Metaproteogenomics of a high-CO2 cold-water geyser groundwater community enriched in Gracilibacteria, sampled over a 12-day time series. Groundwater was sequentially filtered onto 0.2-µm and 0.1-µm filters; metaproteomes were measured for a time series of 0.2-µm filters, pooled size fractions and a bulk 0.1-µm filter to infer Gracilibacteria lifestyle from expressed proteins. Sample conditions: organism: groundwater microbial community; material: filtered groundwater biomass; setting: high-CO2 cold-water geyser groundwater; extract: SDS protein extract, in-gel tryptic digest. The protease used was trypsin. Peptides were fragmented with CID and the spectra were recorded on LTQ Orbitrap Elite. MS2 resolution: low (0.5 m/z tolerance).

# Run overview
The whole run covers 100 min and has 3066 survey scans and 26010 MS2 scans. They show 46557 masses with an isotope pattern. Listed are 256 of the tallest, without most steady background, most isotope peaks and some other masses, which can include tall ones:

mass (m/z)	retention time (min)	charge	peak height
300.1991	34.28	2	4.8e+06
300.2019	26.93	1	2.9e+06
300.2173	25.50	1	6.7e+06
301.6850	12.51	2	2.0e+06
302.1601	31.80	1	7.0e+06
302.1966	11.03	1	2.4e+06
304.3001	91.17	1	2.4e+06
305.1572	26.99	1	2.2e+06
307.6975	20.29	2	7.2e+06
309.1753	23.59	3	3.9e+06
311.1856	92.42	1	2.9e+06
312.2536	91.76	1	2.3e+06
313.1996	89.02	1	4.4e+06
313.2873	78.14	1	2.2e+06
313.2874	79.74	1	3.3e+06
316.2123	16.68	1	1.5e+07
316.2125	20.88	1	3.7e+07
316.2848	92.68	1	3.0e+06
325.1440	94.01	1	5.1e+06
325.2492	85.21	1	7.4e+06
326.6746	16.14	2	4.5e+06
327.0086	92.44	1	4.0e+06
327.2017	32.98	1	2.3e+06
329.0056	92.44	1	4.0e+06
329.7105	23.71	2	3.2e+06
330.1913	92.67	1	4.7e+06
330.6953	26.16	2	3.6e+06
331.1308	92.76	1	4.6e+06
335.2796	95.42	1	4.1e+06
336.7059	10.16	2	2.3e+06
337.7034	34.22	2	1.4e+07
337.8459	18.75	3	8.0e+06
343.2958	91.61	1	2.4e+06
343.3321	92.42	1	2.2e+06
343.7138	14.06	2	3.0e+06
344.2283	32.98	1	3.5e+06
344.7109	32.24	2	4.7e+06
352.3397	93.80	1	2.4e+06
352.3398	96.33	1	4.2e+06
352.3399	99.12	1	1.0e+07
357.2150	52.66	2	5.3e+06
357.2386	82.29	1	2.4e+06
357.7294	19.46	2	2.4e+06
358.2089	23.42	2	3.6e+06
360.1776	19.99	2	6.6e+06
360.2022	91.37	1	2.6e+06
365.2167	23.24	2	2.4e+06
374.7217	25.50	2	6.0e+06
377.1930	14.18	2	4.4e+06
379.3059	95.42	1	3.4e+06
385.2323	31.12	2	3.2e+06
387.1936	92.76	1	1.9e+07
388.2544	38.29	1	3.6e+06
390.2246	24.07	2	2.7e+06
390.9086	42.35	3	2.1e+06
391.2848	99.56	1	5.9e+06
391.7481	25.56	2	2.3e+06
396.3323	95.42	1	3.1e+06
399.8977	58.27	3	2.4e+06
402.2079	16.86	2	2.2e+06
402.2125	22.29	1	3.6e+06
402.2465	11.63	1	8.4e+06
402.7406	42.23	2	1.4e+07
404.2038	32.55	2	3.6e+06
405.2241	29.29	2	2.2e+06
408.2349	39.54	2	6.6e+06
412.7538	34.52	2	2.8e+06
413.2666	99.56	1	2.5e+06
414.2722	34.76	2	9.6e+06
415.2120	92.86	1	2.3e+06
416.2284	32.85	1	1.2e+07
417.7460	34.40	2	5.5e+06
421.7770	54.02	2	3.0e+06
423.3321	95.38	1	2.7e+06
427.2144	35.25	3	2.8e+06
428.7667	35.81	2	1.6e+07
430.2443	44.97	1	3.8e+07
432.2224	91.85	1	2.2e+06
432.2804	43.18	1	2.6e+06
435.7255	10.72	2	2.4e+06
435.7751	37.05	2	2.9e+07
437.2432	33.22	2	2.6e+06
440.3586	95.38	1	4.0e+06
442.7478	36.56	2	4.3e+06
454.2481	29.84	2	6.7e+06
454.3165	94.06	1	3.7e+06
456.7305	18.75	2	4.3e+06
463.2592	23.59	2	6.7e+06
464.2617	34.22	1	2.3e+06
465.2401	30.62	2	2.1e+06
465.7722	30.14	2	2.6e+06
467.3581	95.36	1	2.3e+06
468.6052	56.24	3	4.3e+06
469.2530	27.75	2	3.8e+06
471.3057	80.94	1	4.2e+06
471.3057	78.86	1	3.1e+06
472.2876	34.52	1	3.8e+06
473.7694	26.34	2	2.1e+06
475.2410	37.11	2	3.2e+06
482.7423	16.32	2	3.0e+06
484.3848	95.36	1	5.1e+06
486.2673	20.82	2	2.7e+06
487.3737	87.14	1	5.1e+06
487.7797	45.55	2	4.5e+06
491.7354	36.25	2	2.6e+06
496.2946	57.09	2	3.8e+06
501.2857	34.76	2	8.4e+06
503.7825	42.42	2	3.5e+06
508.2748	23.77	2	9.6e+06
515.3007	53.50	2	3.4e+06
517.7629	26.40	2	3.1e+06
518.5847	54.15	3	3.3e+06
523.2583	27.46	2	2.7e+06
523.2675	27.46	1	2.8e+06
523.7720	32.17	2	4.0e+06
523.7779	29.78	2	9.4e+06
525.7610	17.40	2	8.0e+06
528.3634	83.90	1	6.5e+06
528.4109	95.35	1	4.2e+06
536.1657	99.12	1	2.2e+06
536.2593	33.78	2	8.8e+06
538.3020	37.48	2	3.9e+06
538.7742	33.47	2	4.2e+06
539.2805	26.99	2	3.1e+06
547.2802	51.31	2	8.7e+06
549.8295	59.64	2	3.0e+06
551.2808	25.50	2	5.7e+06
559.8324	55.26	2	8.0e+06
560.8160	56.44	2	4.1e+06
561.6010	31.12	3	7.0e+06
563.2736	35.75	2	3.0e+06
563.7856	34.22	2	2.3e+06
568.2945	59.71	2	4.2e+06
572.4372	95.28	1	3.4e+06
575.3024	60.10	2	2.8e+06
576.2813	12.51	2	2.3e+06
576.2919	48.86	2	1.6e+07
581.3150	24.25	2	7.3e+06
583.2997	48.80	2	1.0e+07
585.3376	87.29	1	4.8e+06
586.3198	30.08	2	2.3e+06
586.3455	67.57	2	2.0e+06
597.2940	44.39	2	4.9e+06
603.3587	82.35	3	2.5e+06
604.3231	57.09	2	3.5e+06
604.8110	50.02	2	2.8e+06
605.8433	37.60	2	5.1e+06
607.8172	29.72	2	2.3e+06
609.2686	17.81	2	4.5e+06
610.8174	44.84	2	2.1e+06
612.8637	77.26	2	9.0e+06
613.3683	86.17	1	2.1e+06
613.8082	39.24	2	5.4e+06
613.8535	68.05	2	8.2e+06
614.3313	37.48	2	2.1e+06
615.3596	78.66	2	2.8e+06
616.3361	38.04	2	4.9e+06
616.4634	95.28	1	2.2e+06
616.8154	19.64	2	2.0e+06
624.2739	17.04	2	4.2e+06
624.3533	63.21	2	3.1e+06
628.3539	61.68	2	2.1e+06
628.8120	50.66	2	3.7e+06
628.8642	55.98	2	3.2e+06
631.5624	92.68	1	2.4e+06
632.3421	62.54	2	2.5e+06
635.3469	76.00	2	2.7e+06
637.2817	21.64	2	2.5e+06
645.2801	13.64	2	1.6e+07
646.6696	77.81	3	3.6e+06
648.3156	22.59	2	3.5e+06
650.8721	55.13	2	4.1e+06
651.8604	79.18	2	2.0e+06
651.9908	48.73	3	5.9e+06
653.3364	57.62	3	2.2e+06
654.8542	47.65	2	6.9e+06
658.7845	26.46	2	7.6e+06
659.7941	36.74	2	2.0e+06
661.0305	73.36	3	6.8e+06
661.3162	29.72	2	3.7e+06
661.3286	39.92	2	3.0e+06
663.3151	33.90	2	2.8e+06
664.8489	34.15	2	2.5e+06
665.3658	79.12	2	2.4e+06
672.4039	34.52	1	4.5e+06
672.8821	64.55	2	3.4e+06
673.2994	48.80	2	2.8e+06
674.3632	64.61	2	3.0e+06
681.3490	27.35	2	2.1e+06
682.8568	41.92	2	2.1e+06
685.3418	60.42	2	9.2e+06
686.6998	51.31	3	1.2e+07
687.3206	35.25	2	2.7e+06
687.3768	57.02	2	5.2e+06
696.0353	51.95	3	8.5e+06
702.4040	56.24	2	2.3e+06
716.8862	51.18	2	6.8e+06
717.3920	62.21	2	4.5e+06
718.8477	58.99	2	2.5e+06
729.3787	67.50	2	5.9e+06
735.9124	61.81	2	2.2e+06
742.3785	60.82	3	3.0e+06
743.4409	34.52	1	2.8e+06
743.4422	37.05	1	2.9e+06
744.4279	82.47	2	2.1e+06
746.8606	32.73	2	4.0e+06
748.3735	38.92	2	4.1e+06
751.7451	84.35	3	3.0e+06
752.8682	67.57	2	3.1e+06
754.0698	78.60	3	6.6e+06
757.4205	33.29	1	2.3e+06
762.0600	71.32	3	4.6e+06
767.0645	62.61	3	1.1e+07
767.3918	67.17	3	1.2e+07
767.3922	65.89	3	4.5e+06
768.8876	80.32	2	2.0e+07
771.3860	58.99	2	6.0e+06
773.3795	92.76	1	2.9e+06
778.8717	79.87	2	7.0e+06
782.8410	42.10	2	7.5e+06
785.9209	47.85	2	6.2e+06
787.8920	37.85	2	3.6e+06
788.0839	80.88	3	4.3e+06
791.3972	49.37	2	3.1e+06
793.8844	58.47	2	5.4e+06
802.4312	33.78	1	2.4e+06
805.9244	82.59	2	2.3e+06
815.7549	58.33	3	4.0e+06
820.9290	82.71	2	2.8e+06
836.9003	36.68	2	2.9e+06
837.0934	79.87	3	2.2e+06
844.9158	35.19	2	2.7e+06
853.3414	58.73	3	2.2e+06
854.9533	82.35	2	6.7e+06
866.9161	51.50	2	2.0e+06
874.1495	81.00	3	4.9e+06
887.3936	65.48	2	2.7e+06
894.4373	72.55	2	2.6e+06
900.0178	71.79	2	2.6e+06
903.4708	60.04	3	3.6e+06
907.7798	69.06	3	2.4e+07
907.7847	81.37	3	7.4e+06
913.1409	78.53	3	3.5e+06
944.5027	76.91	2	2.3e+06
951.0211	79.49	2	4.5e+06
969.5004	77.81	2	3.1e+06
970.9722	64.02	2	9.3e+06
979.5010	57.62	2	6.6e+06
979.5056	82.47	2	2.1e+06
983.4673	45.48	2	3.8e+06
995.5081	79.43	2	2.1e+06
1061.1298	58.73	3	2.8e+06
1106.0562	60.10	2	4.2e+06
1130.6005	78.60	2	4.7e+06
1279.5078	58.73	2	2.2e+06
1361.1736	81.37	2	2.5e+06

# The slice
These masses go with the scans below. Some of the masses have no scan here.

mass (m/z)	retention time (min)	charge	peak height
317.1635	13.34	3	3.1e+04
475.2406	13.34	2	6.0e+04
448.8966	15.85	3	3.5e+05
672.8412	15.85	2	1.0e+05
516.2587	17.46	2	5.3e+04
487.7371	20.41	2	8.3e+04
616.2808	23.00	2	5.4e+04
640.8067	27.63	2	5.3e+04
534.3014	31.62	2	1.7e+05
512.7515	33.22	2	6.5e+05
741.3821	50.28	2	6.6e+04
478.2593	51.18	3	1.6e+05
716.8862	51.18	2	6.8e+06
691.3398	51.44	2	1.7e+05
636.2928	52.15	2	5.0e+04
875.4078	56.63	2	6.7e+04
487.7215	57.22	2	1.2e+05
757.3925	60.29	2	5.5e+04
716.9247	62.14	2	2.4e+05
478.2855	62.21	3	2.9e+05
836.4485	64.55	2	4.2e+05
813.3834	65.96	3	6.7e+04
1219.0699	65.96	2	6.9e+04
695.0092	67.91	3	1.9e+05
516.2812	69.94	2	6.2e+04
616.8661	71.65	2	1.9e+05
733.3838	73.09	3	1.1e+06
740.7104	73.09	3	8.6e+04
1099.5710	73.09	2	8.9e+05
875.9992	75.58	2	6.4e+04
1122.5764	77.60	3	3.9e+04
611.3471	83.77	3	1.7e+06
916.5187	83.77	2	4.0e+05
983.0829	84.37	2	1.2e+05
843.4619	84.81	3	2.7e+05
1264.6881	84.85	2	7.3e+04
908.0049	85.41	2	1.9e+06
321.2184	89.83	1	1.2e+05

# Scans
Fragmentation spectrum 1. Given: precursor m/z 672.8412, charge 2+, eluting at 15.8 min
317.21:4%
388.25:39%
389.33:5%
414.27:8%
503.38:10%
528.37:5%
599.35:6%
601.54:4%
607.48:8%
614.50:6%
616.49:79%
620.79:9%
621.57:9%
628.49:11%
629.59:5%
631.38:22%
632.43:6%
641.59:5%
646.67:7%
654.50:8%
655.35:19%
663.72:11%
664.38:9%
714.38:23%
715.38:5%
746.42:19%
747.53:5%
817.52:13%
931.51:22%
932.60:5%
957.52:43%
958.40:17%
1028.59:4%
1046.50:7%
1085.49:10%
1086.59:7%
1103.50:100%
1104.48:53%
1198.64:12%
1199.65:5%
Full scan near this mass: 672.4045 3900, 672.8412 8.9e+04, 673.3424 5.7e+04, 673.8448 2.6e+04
Peak assignments:
317.21  y3
388.25  y4
503.38  y5
631.38  y6
746.42  y7
817.52  y8
931.51  y9
1046.50  y10
1103.50  y11
616.49  y12^2
414.27  b4
528.37  b5
599.35  b6
714.38  b7
957.52  b9
1085.49  b11
1198.64  b12
614.50  y6-NH3
607.48  y12-H2O^2
663.72  prec-H2O^2
389.33  y4 isotope
632.43  y6 isotope
715.38  b7 isotope
747.53  y7 isotope
932.60  y9 isotope
958.40  b9 isotope
1104.48  y11 isotope
1199.65  b12 isotope
Ranked matches:
#1 IKGDNADQDAGIK - moderate, 70%
#2 LKGDNADQDAGIK - very low, 30%
I/L variants: identical fragment masses.

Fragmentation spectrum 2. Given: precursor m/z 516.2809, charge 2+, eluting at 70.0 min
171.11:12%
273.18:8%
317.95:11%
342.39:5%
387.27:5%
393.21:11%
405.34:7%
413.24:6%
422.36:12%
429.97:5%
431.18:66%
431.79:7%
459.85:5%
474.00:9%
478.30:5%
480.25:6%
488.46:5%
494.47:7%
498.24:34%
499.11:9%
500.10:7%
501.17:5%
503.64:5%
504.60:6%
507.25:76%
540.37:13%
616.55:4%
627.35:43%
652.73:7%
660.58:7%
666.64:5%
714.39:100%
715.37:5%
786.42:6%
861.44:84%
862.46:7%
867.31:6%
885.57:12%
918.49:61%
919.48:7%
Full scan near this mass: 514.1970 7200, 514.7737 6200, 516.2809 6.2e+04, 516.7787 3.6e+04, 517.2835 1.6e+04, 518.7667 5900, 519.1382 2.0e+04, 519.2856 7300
Peak assignments:
393.21  y3
540.37  y4
627.35  y5
714.39  y6
861.44  y7
431.18  y7^2
918.49  y8
459.85  y8^2
171.11  b2
405.34  b4
786.42  b7
885.57  b8
422.36  y7-H2O^2
387.27  b4-H2O
507.25  prec-H2O^2
715.37  y6 isotope
862.46  y7 isotope
919.48  y8 isotope
Ranked matches:
#1 LGFSSFFVK - very high, 98%

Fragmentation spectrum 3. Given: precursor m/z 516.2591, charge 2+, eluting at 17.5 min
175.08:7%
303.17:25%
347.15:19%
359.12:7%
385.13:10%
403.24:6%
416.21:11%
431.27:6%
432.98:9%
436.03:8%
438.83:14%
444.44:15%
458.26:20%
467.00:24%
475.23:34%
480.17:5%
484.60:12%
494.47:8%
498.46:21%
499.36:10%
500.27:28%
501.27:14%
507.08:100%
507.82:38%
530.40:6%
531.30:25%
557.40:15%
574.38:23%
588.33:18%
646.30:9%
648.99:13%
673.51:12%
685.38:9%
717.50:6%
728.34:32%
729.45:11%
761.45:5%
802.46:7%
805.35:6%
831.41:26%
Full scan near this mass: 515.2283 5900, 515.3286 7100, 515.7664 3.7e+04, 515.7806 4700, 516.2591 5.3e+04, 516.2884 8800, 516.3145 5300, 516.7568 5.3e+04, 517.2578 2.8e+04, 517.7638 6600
Peak assignments: none
Ranked matches: unassigned

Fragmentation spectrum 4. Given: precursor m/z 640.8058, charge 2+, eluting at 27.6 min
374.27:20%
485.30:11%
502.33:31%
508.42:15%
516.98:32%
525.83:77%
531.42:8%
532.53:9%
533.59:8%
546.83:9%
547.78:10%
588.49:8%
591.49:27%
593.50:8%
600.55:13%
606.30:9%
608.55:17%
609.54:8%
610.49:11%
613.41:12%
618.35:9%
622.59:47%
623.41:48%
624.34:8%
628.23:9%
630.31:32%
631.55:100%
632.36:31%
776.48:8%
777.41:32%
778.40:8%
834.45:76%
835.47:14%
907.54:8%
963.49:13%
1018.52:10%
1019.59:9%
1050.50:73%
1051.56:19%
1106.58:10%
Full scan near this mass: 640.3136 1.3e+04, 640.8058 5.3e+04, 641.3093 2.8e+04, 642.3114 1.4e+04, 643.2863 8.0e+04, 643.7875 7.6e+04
Peak assignments:
374.27  y3
502.33  y4
630.31  y5
777.41  y6
834.45  y7
963.49  y8
1050.50  y9
525.83  y9^2
591.49  y10^2
907.54  b8
1106.58  b10
485.30  y4-NH3
613.41  y5-NH3
631.55  prec-H2O^2
778.40  y6 isotope
835.47  y7 isotope
1051.56  y9 isotope
Ranked matches:
#1 VMSEGFQQAQR - very high, 99%

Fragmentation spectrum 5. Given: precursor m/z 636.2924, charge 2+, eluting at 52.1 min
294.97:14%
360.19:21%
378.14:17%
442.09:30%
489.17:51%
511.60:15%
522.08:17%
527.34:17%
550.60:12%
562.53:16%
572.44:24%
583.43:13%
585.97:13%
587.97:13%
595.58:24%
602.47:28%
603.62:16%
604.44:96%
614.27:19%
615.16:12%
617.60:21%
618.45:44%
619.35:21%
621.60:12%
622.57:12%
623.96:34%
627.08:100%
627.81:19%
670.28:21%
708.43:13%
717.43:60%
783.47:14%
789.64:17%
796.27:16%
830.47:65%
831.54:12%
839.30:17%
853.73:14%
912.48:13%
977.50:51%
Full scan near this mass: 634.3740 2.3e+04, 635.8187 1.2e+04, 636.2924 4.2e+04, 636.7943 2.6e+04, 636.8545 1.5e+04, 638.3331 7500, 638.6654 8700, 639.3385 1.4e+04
Peak assignments:
360.19  y3
489.17  y4
602.47  y5
717.43  y6
830.47  y7
977.50  y8
442.09  b3
670.28  b5
783.47  b6
912.48  b7
527.34  a4
627.08  prec-H2O^2
831.54  y7 isotope
Ranked matches:
#1 M[+15.9949]FM[+15.9949]IDLEQGR - very high, 99%

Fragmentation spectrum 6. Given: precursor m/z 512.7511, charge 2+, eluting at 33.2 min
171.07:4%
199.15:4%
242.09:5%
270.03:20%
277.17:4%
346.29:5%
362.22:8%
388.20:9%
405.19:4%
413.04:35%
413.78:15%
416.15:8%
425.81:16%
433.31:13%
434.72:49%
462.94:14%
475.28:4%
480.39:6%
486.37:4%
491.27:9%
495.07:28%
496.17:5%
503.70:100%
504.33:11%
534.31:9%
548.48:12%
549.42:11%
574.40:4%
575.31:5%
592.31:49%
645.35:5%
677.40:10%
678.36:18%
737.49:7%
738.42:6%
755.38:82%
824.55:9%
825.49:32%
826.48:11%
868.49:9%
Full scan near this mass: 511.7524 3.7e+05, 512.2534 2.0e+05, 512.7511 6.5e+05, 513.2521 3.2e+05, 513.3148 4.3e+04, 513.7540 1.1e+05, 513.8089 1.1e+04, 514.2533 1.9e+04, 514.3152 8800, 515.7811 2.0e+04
Peak assignments:
362.22  y3
491.27  y4
592.31  y5
755.38  y6
868.49  y7
434.72  y7^2
270.03  b2
433.31  b3
534.31  b4
574.40  y5-H2O
575.31  y5-NH3
737.49  y6-H2O
425.81  y7-H2O^2
416.15  b3-NH3
645.35  b5-H2O
242.09  a2
405.19  a3
503.70  prec-H2O^2
Ranked matches:
#1 [+42.0106]-NIYTETNK - very high, 99%

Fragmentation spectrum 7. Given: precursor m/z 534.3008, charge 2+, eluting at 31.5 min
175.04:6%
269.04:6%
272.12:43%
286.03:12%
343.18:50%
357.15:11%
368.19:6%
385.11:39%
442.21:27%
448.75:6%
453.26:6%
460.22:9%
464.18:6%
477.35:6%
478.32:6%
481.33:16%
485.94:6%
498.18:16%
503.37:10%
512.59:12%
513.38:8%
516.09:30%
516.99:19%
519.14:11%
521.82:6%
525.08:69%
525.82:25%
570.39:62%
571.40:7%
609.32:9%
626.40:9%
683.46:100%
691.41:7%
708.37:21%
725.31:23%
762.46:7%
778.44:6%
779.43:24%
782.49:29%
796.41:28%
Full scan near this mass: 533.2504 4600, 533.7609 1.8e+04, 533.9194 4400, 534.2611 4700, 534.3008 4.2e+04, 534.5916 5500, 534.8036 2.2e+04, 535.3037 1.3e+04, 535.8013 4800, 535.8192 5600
Peak assignments:
175.04  y1
272.12  y2
343.18  y3
442.21  y4
570.39  y5
683.46  y6
782.49  y7
448.75  y8^2
477.35  y9^2
286.03  b3
385.11  b4
498.18  b5
626.40  b6
725.31  b7
796.41  b8
269.04  b3-NH3
368.19  b4-NH3
609.32  b6-NH3
708.37  b7-NH3
778.44  b8-H2O
779.43  b8-NH3
357.15  a4
525.08  prec-H2O^2
571.40  y5 isotope
Ranked matches:
#1 NGNVIQVAPR - very high, 99%

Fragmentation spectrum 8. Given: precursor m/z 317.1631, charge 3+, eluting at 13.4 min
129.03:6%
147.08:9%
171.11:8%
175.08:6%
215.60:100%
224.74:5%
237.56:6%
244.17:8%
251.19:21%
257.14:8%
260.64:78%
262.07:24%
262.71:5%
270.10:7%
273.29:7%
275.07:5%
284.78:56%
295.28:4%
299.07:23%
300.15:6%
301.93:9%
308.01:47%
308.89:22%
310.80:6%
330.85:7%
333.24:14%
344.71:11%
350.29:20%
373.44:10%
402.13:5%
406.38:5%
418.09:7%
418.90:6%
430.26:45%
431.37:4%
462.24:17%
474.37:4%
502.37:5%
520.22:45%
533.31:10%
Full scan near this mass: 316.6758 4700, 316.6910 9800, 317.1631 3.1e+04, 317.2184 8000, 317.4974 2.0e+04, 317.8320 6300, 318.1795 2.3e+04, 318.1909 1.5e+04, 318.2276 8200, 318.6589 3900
Peak assignments:
147.08  y1
262.07  y2
333.24  y3
430.26  y4
215.60  y4^2
273.29  y5^2
301.93  y6^2
350.29  y7^2
251.19  b2
520.22  b5
260.64  b5^2
344.71  b7^2
244.17  y2-H2O
431.37  y4 isotope
Ranked matches:
#1 IHPGDPADK - very high, 99%

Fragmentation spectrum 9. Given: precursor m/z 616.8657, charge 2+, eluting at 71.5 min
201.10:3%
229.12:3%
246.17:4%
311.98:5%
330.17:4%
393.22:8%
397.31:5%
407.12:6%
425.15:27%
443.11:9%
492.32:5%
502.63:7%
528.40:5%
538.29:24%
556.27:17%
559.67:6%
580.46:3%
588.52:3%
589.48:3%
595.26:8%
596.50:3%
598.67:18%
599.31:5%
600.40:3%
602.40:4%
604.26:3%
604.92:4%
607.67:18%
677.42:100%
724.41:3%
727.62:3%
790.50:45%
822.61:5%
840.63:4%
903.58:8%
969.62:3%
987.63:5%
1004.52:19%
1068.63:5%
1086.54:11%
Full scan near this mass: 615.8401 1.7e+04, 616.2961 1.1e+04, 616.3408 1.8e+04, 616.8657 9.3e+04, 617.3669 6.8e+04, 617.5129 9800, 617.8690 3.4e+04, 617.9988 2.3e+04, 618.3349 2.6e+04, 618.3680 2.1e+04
Peak assignments:
246.17  y2
393.22  y3
492.32  y4
677.42  y6
790.50  y7
903.58  y8
1004.52  y9
330.17  b3
443.11  b4
556.27  b5
840.63  b8
1086.54  b10
602.40  y5-H2O
425.15  b4-H2O
538.29  b5-H2O
595.26  b6-H2O
724.41  b7-NH3
822.61  b8-H2O
969.62  b9-H2O
1068.63  b10-H2O
201.10  a2
528.40  a5
607.67  prec-H2O^2
Ranked matches:
#1 EVTLLGQVFVK - very high, 99%

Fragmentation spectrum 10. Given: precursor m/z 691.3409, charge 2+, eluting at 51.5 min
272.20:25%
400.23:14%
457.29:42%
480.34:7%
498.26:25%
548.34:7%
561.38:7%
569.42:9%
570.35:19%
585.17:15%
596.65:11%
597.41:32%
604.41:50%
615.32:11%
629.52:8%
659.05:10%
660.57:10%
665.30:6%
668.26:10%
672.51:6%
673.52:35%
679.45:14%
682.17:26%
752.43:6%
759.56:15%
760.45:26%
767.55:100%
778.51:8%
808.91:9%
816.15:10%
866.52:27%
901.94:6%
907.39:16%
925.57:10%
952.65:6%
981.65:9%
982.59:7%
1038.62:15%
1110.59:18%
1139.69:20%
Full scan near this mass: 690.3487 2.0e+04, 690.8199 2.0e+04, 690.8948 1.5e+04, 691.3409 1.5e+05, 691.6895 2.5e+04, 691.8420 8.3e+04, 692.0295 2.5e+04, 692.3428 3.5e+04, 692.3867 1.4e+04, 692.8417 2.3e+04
Peak assignments:
272.20  y2
400.23  y3
457.29  y4
604.41  y5
767.55  y6
866.52  y7
981.65  y8
1038.62  y9
1139.69  y10
570.35  y10^2
615.32  b6
778.51  b7
925.57  b8
1110.59  b10
561.38  y10-H2O^2
498.26  b5-H2O
597.41  b6-H2O
760.45  b7-H2O
907.39  b8-H2O
Ranked matches:
#1 ELTGDVYFGQPR - very high, 99%

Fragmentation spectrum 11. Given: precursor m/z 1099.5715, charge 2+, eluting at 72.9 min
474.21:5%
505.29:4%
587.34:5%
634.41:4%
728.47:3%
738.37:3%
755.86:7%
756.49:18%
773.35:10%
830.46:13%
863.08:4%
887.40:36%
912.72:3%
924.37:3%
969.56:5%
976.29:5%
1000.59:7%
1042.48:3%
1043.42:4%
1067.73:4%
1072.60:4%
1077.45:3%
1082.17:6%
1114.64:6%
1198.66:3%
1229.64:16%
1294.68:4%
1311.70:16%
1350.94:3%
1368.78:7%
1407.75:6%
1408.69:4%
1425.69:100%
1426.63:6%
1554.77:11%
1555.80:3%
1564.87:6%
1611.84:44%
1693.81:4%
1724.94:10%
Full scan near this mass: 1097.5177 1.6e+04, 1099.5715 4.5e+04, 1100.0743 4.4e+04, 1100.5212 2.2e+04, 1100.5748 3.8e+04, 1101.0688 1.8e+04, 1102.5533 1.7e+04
Peak assignments:
505.29  y4
634.41  y5
830.46  y7
887.40  y8
1000.59  y9
1114.64  y10
1229.64  y11
1425.69  y13
1554.77  y14
1611.84  y15
1724.94  y16
863.08  y16^2
912.72  y17^2
474.21  b4
587.34  b5
773.35  b7
969.56  b9
1198.66  b11
1311.70  b12
1368.78  b13
1564.87  b15
1693.81  b16
1407.75  y13-H2O
756.49  b7-NH3
1294.68  b12-NH3
1426.63  y13 isotope
1555.80  y14 isotope
Ranked matches:
#1 IFNVLGEPVDNLGPVETEQK - very high, 99%

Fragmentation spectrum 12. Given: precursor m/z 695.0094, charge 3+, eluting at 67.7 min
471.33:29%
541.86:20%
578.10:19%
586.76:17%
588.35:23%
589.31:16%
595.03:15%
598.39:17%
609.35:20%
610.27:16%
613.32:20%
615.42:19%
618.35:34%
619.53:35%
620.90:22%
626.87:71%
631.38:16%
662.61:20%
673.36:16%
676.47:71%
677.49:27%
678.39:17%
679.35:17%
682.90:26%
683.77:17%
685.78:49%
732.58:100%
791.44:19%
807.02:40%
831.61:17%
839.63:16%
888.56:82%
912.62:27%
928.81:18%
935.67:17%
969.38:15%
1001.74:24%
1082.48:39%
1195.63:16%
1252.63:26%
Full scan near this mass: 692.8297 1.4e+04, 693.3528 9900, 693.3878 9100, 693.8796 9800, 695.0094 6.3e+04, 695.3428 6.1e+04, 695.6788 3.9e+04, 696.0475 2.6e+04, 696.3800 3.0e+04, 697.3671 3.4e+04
Peak assignments: none
Ranked matches: no confident match

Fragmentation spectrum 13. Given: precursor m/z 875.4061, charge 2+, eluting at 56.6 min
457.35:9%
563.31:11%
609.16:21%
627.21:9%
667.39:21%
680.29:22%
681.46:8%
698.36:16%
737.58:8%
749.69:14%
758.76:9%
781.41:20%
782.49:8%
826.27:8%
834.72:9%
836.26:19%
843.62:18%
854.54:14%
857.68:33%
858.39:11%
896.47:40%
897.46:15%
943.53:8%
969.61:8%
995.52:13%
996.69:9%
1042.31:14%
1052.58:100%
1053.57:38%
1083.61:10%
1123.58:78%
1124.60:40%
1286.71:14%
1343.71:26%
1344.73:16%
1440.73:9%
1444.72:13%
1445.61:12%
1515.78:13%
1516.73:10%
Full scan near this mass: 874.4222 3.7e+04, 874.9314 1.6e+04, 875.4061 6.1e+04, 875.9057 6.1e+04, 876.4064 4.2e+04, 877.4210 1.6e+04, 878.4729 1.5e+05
Peak assignments:
457.35  y3
667.39  y5
781.41  y6
896.47  y7
995.52  y8
1052.58  y9
1123.58  y10
1286.71  y11
1343.71  y12
1444.72  y13
1515.78  y14
627.21  b6
698.36  b7
854.54  b9
969.61  b10
1083.61  b11
1440.73  b14
609.16  b6-H2O
680.29  b7-H2O
826.27  a9
681.46  b7-H2O isotope
782.49  y6 isotope
897.46  y7 isotope
996.69  y8 isotope
1053.57  y9 isotope
1124.60  y10 isotope
1344.73  y12 isotope
1445.61  y13 isotope
1516.73  y14 isotope
Ranked matches:
#1 SM[+15.9949]ATGYAGVDNPLFYK - high, 90%

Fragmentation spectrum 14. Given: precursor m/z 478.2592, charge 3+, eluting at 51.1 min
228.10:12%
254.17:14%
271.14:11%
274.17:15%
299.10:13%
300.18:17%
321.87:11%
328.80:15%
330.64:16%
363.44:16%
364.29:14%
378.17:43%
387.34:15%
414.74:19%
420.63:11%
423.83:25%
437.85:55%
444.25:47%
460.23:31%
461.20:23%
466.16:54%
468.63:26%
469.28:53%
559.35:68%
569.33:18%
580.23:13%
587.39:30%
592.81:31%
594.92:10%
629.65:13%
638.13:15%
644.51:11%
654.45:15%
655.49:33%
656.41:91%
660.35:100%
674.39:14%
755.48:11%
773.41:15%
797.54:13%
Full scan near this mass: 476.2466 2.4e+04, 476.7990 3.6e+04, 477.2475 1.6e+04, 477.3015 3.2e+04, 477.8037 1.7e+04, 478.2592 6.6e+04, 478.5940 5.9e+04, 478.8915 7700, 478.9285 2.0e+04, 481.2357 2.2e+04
Peak assignments:
274.17  y2
444.25  y4
559.35  y5
660.35  y6
423.83  y8^2
587.39  b6
674.39  b7
773.41  b8
437.85  b9^2
580.23  b12^2
569.33  b6-H2O
328.80  b7-H2O^2
378.17  b8-H2O^2
387.34  y3 or b8^2
Ranked matches:
#1 TEGTVVSVTDGIVR - very high, 99%

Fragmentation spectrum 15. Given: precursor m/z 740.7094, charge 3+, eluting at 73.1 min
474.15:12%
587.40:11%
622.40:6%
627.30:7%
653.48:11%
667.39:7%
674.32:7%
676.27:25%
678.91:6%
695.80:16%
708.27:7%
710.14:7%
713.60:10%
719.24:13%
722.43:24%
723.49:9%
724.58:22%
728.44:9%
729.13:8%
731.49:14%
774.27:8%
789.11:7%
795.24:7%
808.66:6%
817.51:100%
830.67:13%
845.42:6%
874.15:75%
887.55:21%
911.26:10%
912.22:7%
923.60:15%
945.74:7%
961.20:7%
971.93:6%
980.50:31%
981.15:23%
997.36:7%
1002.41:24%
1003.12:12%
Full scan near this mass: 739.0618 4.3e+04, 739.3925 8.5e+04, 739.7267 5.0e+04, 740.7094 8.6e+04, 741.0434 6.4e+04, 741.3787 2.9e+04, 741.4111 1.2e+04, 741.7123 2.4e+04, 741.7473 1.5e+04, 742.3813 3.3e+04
Peak assignments:
830.67  y7
887.55  y8
713.60  y13^2
789.11  y14^2
817.51  y15^2
874.15  y16^2
923.60  y17^2
980.50  y18^2
474.15  b4
587.40  b5
667.39  b12^2
695.80  b13^2
Ranked matches:
#1 IFNVLGEPVDNLGPVETEQK plus a sodium ion in place of a proton (+21.982 Da), site not determined - low, 40%

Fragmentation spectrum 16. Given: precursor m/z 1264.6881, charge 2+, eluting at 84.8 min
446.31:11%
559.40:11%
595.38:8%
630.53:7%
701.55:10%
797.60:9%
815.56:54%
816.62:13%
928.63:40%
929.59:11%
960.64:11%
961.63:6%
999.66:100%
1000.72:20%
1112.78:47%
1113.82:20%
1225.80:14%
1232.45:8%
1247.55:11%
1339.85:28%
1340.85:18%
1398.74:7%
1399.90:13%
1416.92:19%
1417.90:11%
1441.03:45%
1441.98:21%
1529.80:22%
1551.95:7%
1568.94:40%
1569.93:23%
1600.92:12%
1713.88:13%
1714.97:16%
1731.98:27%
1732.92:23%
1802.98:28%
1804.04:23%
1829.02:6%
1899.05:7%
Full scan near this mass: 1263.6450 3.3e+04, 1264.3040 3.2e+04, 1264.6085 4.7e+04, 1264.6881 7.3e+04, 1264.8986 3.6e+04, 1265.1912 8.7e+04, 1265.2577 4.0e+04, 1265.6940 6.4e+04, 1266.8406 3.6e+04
Peak assignments:
446.31  y4
559.40  y5
630.53  y6
701.55  y7
815.56  y8
928.63  y9
999.66  y10
1112.78  y11
1225.80  y12
1339.85  y13
1441.03  y14
1568.94  y15
1731.98  y16
1802.98  y17
797.60  b8
960.64  b9
1416.92  b13
1529.80  b14
1600.92  b15
1713.88  b16
1899.05  b18
1551.95  y15-NH3
1714.97  y16-NH3
595.38  b6-H2O
1398.74  b13-H2O
816.62  y8 isotope
929.59  y9 isotope
961.63  b9 isotope
1000.72  y10 isotope
1113.82  y11 isotope
1340.85  y13 isotope
1417.90  b13 isotope
1441.98  y14 isotope
1569.93  y15 isotope
1732.92  y16 isotope
1804.04  y17 isotope
Ranked matches:
#1 IGIVDDIAYQTNLLALNAAIEAAR - very high, 99%

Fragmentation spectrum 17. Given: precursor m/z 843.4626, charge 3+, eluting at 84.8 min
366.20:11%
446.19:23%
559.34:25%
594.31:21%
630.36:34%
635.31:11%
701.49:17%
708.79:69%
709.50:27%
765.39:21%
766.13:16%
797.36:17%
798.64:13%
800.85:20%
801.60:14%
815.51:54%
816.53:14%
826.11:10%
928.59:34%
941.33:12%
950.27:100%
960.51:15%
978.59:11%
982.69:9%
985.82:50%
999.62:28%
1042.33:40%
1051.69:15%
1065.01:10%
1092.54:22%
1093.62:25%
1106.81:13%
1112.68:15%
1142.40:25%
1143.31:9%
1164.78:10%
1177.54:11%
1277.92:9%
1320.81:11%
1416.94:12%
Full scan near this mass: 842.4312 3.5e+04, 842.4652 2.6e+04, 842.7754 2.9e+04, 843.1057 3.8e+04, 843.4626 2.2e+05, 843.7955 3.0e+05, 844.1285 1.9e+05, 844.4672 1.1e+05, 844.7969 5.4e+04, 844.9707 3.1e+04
The same neutral mass as scan 16, at another charge and at about the same time. Shared peaks include scan 16's y4, y5, y6, y7, y8, y9, y10 and y11.
Peak assignments:
446.19  y4
559.34  y5
630.36  y6
701.49  y7
815.51  y8
928.59  y9
999.62  y10
1112.68  y11
960.51  b9
708.79  b13^2
765.39  b14^2
800.85  b15^2
950.27  b18^2
985.82  b19^2
1042.33  b20^2
1106.81  b21^2
1142.40  b22^2
1177.54  b23^2
797.36  b8 or y8-H2O
816.53  y8 isotope
Ranked matches:
#1 IGIVDDIAYQTNLLALNAAIEAAR - high, 90%

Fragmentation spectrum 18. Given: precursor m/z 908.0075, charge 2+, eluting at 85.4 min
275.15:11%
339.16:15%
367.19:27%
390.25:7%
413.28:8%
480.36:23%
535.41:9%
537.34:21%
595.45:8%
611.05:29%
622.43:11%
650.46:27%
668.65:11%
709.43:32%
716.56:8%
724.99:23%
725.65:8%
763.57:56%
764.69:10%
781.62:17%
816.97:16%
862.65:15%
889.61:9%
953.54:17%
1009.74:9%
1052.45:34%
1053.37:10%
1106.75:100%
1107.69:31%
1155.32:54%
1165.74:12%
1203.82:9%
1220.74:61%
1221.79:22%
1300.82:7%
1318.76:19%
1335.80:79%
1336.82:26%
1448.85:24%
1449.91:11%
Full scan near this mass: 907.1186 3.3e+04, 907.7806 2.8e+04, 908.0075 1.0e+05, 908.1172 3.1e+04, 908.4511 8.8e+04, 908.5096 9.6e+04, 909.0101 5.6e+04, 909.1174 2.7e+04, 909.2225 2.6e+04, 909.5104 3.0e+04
Peak assignments:
275.15  y2
390.25  y3
537.34  y4
650.46  y5
763.57  y6
862.65  y7
1009.74  y8
1106.75  y9
1220.74  y10
611.05  y10^2
1335.80  y11
668.65  y11^2
1448.85  y12
724.99  y12^2
781.62  y13^2
816.97  y14^2
367.19  b4
480.36  b5
595.45  b6
709.43  b7
953.54  b9
1052.45  b10
1165.74  b11
1203.82  y10-NH3
1318.76  y11-NH3
764.69  y6 isotope
1053.37  b10 isotope
1107.69  y9 isotope
1221.79  y10 isotope
1336.82  y11 isotope
1449.91  y12 isotope
Ranked matches:
#1 [-17.0265]-QAALLDNPFVLLFDKK - very high, 99%

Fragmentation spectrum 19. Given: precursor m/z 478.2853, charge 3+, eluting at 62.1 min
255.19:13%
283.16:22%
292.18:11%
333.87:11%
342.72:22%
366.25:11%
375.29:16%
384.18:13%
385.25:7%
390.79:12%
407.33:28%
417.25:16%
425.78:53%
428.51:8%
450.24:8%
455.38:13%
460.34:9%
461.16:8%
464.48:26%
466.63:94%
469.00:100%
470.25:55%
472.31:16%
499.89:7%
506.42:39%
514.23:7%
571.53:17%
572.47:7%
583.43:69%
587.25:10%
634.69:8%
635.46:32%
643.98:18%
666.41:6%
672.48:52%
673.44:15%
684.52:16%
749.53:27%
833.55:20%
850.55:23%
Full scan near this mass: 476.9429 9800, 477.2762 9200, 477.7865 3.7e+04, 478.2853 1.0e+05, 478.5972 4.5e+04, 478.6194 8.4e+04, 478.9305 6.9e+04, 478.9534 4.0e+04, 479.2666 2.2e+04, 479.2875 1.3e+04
Peak assignments:
407.33  y3
506.42  y4
635.46  y5
749.53  y6
375.29  y6^2
850.55  y7
425.78  y7^2
470.25  b4
583.43  b5
292.18  b5^2
684.52  b6
342.72  b6^2
464.48  b8^2
514.23  b9^2
366.25  y6-H2O^2
833.55  y7-NH3
666.41  b6-H2O
333.87  b6-H2O^2
390.79  b7-H2O^2
455.38  b8-H2O^2
643.98  b11^2 or y11-H2O^2
472.31  prec-H2O^3
Ranked matches:
#1 KLDIITNEVFIK - very high, 99%

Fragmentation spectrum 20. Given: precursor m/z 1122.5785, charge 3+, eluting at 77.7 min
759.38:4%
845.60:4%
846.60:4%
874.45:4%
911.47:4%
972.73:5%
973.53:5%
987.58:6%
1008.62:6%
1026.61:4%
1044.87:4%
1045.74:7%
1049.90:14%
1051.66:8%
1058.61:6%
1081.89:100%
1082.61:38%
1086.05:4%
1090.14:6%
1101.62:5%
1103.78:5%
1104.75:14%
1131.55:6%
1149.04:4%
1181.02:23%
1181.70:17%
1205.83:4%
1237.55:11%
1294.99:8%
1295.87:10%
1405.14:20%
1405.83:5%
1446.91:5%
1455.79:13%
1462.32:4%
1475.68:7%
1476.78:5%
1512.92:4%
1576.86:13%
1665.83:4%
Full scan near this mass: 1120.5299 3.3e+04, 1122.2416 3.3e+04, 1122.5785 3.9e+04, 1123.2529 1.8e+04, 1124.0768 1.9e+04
Peak assignments:
1008.62  y28^3
1475.68  b14
1090.14  b21^2
1104.75  a11
1181.02  b23-H2O^2 or b23-NH3^2
Ranked matches:
#1 TKLAWSFGGLALMVLLVSGFSAKM[+15.9949]LN[+0.9840]DAHDR - very low, 15%
#2 TKLAWSFGGLALMVLLVSGFSAKM[+15.9949]LNDAHDR selected as M+1 - very low, 10%
Deamidation and a 13C precursor both add about 1 Da.

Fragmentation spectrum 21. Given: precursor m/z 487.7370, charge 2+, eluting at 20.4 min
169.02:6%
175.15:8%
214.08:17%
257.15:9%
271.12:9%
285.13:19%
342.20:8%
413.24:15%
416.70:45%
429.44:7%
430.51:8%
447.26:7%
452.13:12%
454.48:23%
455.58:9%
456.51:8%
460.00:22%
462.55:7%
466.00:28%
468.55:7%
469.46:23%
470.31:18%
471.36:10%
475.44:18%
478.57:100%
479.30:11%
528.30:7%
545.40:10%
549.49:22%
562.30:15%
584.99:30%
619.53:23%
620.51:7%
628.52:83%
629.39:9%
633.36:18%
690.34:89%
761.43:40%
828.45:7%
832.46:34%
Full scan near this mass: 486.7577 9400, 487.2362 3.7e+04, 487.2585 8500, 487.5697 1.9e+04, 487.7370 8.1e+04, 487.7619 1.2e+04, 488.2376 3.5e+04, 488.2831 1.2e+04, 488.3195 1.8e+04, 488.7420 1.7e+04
Peak assignments:
447.26  y3
562.30  y4
633.36  y5
690.34  y6
761.43  y7
832.46  y8
416.70  y8^2
214.08  b3
285.13  b4
342.20  b5
413.24  b6
528.30  b7
828.45  b9
257.15  a4
478.57  prec-H2O^2
Ranked matches:
#1 AAAAGADWNK - very high, 99%

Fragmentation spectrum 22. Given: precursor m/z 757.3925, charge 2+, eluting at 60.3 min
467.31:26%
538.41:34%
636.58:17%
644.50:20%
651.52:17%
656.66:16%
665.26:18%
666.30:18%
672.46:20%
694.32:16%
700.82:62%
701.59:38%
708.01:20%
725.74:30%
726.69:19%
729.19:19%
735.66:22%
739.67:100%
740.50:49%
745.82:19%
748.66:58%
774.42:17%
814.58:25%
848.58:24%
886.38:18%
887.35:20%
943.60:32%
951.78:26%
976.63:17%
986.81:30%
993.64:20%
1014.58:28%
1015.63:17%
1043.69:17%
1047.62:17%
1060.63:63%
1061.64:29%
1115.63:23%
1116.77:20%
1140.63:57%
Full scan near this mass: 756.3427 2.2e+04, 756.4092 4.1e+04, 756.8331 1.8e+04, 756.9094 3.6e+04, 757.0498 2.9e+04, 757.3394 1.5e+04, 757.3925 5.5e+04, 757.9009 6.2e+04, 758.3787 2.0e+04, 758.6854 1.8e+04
Peak assignments:
467.31  y3
538.41  y4
651.52  y5
814.58  y6
943.60  y7
1014.58  y8
1115.63  y9
700.82  y12^2
976.63  b9
1047.62  b10
748.66  prec-H2O^2
1015.63  y8 isotope
1116.77  y9 isotope
Ranked matches:
#1 LALTTAEYLAYER - moderate, 80%

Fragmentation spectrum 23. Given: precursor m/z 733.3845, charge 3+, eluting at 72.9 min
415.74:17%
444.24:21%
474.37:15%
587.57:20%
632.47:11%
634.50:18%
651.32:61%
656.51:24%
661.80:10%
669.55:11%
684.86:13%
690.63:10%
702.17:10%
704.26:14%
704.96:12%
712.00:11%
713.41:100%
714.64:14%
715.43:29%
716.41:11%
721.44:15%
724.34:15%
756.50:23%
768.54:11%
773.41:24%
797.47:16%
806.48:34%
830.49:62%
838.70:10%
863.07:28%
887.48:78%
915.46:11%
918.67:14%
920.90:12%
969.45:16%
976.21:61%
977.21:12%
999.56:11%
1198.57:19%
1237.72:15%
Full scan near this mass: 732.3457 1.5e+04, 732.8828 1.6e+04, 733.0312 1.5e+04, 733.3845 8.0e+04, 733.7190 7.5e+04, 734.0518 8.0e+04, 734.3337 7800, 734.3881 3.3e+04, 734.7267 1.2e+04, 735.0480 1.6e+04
The same neutral mass as scan 11, at another charge and at about the same time. Recurring here: scan 11's b4, b5, b7, b11, y5, y7, y8 and y16^2.
Peak assignments:
634.50  y5
830.49  y7
415.74  y7^2
887.48  y8
444.24  y8^2
713.41  y13^2
806.48  y15^2
863.07  y16^2
474.37  b4
587.57  b5
773.41  b7
1198.57  b11
684.86  b13^2
715.43  y6-H2O
756.50  b7-NH3
838.70  b16-H2O^2
969.45  b9 or y18^2
716.41  y6-H2O isotope
Ranked matches:
#1 IFNVLGEPVDNLGPVETEQK - high, 90%

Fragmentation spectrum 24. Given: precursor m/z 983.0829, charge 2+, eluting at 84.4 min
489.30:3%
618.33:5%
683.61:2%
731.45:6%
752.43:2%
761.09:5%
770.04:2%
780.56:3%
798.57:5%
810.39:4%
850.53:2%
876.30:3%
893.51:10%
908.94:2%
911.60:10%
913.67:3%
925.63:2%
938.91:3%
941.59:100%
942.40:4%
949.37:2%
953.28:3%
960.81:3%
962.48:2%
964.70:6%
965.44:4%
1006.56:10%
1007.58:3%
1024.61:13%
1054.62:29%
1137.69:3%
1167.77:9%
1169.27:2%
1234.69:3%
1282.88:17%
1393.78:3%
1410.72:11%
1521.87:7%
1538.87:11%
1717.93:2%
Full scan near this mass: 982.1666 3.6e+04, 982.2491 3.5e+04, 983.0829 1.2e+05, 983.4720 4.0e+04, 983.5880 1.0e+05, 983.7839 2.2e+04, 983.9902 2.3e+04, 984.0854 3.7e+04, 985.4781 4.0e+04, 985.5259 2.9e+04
Peak assignments:
489.30  y4
618.33  y5
731.45  y6
941.59  y8
1054.62  y9
1167.77  y10
1282.88  y11
1410.72  y12
1538.87  y13
770.04  y13^2
683.61  b6
798.57  b7
911.60  b8
1024.61  b9
1234.69  b11
1717.93  b15
1393.78  y12-NH3
1521.87  y13-NH3
761.09  y13-H2O^2
780.56  b7-H2O
893.51  b8-H2O
1006.56  b9-H2O
942.40  y8 isotope
Ranked matches:
#1 ITLVQQDLLPILEQITK - very high, 99%

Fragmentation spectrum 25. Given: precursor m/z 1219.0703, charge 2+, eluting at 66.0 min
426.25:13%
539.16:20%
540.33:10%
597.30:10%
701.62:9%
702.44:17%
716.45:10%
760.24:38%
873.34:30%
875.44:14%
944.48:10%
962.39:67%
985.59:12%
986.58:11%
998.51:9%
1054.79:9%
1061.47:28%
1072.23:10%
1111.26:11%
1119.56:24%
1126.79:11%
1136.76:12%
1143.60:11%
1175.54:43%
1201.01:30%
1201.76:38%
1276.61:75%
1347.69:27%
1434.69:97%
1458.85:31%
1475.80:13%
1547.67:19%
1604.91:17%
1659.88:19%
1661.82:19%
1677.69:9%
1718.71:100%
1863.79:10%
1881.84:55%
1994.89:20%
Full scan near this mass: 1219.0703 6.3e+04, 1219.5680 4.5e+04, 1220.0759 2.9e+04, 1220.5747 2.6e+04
Peak assignments:
540.33  y4
597.30  y5
760.24  y6
875.44  y7
962.39  y8
1061.47  y9
1175.54  y10
1276.61  y11
1347.69  y12
1434.69  y13
1547.67  y14
1604.91  y15
1661.82  y16
1718.71  y17
1881.84  y18
1994.89  y19
1119.56  y21^2
1475.80  b15
1677.69  b17
944.48  y8-H2O
1863.79  y18-H2O
426.25  b4-NH3
539.16  b5-NH3
702.44  b6-NH3
873.34  b9-NH3
985.59  b10-H2O
1143.60  b12-H2O
1659.88  b17-H2O
Ranked matches:
#1 QAGWLYGGGLSATNVSDYGTYEK - very high, 99%

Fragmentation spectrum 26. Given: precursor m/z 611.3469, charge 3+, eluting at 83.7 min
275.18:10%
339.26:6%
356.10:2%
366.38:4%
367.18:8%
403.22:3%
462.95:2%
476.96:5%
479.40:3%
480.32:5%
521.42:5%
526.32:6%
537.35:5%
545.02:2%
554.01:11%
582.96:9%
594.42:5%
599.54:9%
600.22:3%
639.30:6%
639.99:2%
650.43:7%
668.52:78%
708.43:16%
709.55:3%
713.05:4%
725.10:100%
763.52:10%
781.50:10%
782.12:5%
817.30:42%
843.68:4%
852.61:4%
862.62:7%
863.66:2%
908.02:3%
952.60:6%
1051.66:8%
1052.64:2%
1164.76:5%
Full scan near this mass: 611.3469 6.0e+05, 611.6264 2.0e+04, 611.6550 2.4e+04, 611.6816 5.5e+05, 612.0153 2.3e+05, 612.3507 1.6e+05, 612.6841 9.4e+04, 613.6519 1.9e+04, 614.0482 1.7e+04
Against scan 18, the neutral mass is about 17.02 Da heavier. The peaks in common include that scan's y4, y5, y6, y7, y11^2, y12^2, y13^2 and y14^2.
Peak assignments:
275.18  y2
537.35  y4
650.43  y5
763.52  y6
862.62  y7
554.01  y9^2
668.52  y11^2
725.10  y12^2
781.50  y13^2
817.30  y14^2
852.61  y15^2
367.18  b4-NH3
479.40  b5-H2O
480.32  b5-NH3
594.42  b6-H2O
708.43  b7-H2O
403.22  b8-H2O^2
952.60  b9-H2O
1051.66  b10-H2O
526.32  b10-H2O^2
1164.76  b11-H2O
582.96  b11-H2O^2
713.05  b13-H2O^2
709.55  b7-H2O isotope
863.66  y7 isotope
Ranked matches:
#1 QAALLDNPFVLLFDKK - very high, 99%

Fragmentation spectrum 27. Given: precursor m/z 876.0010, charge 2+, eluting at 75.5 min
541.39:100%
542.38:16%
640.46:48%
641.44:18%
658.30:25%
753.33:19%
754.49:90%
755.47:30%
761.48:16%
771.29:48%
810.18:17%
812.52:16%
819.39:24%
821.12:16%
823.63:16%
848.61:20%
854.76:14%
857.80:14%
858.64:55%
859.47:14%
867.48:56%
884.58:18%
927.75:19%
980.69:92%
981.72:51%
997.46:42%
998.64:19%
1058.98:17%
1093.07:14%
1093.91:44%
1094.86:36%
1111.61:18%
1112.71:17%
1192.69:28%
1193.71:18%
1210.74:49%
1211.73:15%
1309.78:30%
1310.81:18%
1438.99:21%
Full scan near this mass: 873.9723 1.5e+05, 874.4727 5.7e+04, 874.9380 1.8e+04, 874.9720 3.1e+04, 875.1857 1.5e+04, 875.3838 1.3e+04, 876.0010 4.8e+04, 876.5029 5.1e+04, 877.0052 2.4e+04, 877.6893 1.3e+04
Peak assignments:
541.39  y5
640.46  y6
754.49  y7
980.69  y9
1093.91  y10
1309.78  y12
1438.99  y13
819.39  y15^2
658.30  b6
771.29  b7
884.58  b8
997.46  b9
1111.61  b10
1210.74  b11
810.18  y15-H2O^2
753.33  b7-H2O
1192.69  b11-H2O
542.38  y5 isotope
641.44  y6 isotope
755.47  y7 isotope
981.72  y9 isotope
998.64  b9 isotope
1094.86  y10 isotope
1211.73  b11 isotope
1310.81  y12 isotope
Ranked matches:
#1 NPTESEIIINVPLALK - very high, 99%

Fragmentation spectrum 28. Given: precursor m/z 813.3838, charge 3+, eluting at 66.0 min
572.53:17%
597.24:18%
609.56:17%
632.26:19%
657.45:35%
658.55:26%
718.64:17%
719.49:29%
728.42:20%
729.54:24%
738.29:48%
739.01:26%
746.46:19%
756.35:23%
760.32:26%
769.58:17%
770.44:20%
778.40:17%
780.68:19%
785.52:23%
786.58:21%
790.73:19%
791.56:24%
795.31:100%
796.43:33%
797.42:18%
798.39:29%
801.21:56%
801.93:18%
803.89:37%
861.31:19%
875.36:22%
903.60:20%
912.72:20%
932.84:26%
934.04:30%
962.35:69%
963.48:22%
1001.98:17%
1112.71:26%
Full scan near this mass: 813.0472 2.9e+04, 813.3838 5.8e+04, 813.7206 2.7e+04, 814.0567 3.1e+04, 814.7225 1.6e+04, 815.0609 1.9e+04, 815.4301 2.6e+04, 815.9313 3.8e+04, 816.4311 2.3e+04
Peak assignments:
597.24  y5
760.32  y6
875.36  y7
962.35  y8
719.49  b6
738.29  b15^2
729.54  b15-H2O^2
963.48  y8 isotope
Ranked matches:
#1 QAGWLYGGGLSATNVSDYGTYEK selected as M+1 - low, 60%

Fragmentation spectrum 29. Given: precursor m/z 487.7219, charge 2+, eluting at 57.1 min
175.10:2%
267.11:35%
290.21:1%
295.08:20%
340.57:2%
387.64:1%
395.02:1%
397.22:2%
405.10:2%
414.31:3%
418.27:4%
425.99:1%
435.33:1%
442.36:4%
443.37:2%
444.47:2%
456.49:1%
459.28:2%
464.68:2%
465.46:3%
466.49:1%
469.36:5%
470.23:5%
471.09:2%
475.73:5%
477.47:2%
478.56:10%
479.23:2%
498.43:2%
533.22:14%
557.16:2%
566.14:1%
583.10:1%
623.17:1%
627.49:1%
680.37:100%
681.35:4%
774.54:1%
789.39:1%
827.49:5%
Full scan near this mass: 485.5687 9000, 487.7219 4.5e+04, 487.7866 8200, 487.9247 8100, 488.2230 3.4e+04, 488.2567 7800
Peak assignments:
418.27  y3
533.22  y4
680.37  y5
340.57  y5^2
827.49  y6
295.08  b2
442.36  b3
557.16  b4
267.11  a2 or y4^2
478.56  prec-H2O^2
681.35  y5 isotope
Ranked matches:
#1 FFFDQDR - very high, 98%

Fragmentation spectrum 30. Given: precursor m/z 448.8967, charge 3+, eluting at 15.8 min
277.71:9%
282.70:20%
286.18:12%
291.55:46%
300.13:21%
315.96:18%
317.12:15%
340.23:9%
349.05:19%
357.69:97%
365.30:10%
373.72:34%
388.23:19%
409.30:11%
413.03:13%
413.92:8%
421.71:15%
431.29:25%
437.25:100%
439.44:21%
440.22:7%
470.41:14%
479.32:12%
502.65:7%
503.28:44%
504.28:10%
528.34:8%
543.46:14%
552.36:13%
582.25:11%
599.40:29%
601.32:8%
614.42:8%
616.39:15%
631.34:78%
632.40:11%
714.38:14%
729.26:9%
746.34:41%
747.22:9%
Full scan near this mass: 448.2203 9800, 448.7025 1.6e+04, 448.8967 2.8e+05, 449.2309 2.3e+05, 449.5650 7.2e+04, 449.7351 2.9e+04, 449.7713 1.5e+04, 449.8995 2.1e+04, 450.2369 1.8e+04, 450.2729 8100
Peak assignments:
388.23  y4
503.28  y5
631.34  y6
746.34  y7
373.72  y7^2
409.30  y8^2
552.36  y11^2
616.39  y12^2
528.34  b5
599.40  b6
714.38  b7
357.69  b7^2
421.71  b8^2
479.32  b9^2
614.42  y6-NH3
300.13  b6^2 or y3-NH3
543.46  b11^2 or y11-H2O^2
504.28  y5 isotope
632.40  y6 isotope
747.22  y7 isotope
Ranked matches:
#1 IKGDNADQDAGIK - moderate, 70%
#2 LKGDNADQDAGIK - very low, 30%
I/L variants: identical fragment masses.

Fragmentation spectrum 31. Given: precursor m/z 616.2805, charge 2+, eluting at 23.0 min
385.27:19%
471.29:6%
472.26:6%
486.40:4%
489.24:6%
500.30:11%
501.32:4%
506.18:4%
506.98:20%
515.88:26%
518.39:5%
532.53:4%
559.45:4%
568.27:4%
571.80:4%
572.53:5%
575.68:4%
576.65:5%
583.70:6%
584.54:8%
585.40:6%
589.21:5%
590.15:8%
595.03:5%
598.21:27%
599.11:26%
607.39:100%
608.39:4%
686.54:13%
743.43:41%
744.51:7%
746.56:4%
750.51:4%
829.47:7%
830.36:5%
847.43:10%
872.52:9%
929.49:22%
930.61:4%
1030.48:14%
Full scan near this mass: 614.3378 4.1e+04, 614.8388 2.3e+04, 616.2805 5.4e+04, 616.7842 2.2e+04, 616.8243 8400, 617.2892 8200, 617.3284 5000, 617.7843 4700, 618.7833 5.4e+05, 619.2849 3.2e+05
Peak assignments:
385.27  y3
500.30  y4
686.54  y6
743.43  y7
872.52  y8
929.49  y9
1030.48  y10
515.88  y10^2
489.24  b5
847.43  b9
506.98  y10-H2O^2
471.29  b5-H2O
829.47  b9-H2O
607.39  prec-H2O^2
501.32  y4 isotope
744.51  y7 isotope
930.61  y9 isotope
Ranked matches:
#1 SNTGEGGEDPLR - very high, 99%

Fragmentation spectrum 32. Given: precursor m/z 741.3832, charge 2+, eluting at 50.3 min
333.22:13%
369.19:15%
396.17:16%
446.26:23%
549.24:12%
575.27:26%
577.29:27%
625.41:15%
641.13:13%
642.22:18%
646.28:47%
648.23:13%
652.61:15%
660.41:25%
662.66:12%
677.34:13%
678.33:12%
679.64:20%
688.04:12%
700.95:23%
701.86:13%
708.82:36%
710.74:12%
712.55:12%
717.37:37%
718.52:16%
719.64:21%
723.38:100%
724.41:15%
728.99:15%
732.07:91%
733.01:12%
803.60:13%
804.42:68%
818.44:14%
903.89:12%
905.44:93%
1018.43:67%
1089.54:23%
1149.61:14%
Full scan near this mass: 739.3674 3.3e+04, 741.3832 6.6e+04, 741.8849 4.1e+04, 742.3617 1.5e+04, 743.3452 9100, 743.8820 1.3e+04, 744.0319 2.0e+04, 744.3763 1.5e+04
Peak assignments:
333.22  y3
446.26  y4
575.27  y5
646.28  y6
717.37  y7
804.42  y8
905.44  y9
1018.43  y10
1089.54  y11
577.29  b6
1149.61  b12
660.41  b7-H2O
818.44  b9-H2O
549.24  a6
732.07  prec-H2O^2
718.52  y7 isotope
Ranked matches:
#1 FSSAAITSAAELSAR - very high, 99%

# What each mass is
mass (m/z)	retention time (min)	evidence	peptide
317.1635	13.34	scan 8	IHPGDPADK
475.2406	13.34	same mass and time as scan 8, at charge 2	IHPGDPADK
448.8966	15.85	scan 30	IKGDNADQDAGIK (I or L uncertain)
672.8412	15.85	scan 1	IKGDNADQDAGIK (I or L uncertain)
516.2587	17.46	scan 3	unknown
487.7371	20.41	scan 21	AAAAGADWNK
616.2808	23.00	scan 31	SNTGEGGEDPLR
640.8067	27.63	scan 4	VMSEGFQQAQR
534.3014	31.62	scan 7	NGNVIQVAPR
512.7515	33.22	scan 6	[+42.0106]-NIYTETNK
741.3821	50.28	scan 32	FSSAAITSAAELSAR
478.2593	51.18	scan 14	TEGTVVSVTDGIVR
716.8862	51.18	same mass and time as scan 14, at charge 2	TEGTVVSVTDGIVR
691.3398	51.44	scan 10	ELTGDVYFGQPR
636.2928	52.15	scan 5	M[+15.9949]FM[+15.9949]IDLEQGR
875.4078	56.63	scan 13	SM[+15.9949]ATGYAGVDNPLFYK
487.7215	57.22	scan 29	FFFDQDR
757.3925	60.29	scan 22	LALTTAEYLAYER (uncertain)
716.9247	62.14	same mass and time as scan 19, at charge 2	KLDIITNEVFIK
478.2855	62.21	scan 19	KLDIITNEVFIK
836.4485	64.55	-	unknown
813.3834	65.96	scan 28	QAGWLYGGGLSATNVSDYGTYEK selected as M+1 (uncertain)
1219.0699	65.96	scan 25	QAGWLYGGGLSATNVSDYGTYEK
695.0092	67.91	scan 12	unknown
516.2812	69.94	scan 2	LGFSSFFVK
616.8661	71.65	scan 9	EVTLLGQVFVK
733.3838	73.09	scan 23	IFNVLGEPVDNLGPVETEQK
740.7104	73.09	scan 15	IFNVLGEPVDNLGPVETEQK with a sodium ion in place of a proton (+21.982 Da); the site is not settled (only a guess)
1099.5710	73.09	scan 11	IFNVLGEPVDNLGPVETEQK
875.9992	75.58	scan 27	NPTESEIIINVPLALK
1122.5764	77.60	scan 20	TKLAWSFGGLALMVLLVSGFSAKM[+15.9949]LN[+0.9840]DAHDR (only a guess)
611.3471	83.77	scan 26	QAALLDNPFVLLFDKK
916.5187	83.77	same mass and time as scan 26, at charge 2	QAALLDNPFVLLFDKK
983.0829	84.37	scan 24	ITLVQQDLLPILEQITK
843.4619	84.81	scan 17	IGIVDDIAYQTNLLALNAAIEAAR
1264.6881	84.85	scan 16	IGIVDDIAYQTNLLALNAAIEAAR
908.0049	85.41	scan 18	[-17.0265]-QAALLDNPFVLLFDKK
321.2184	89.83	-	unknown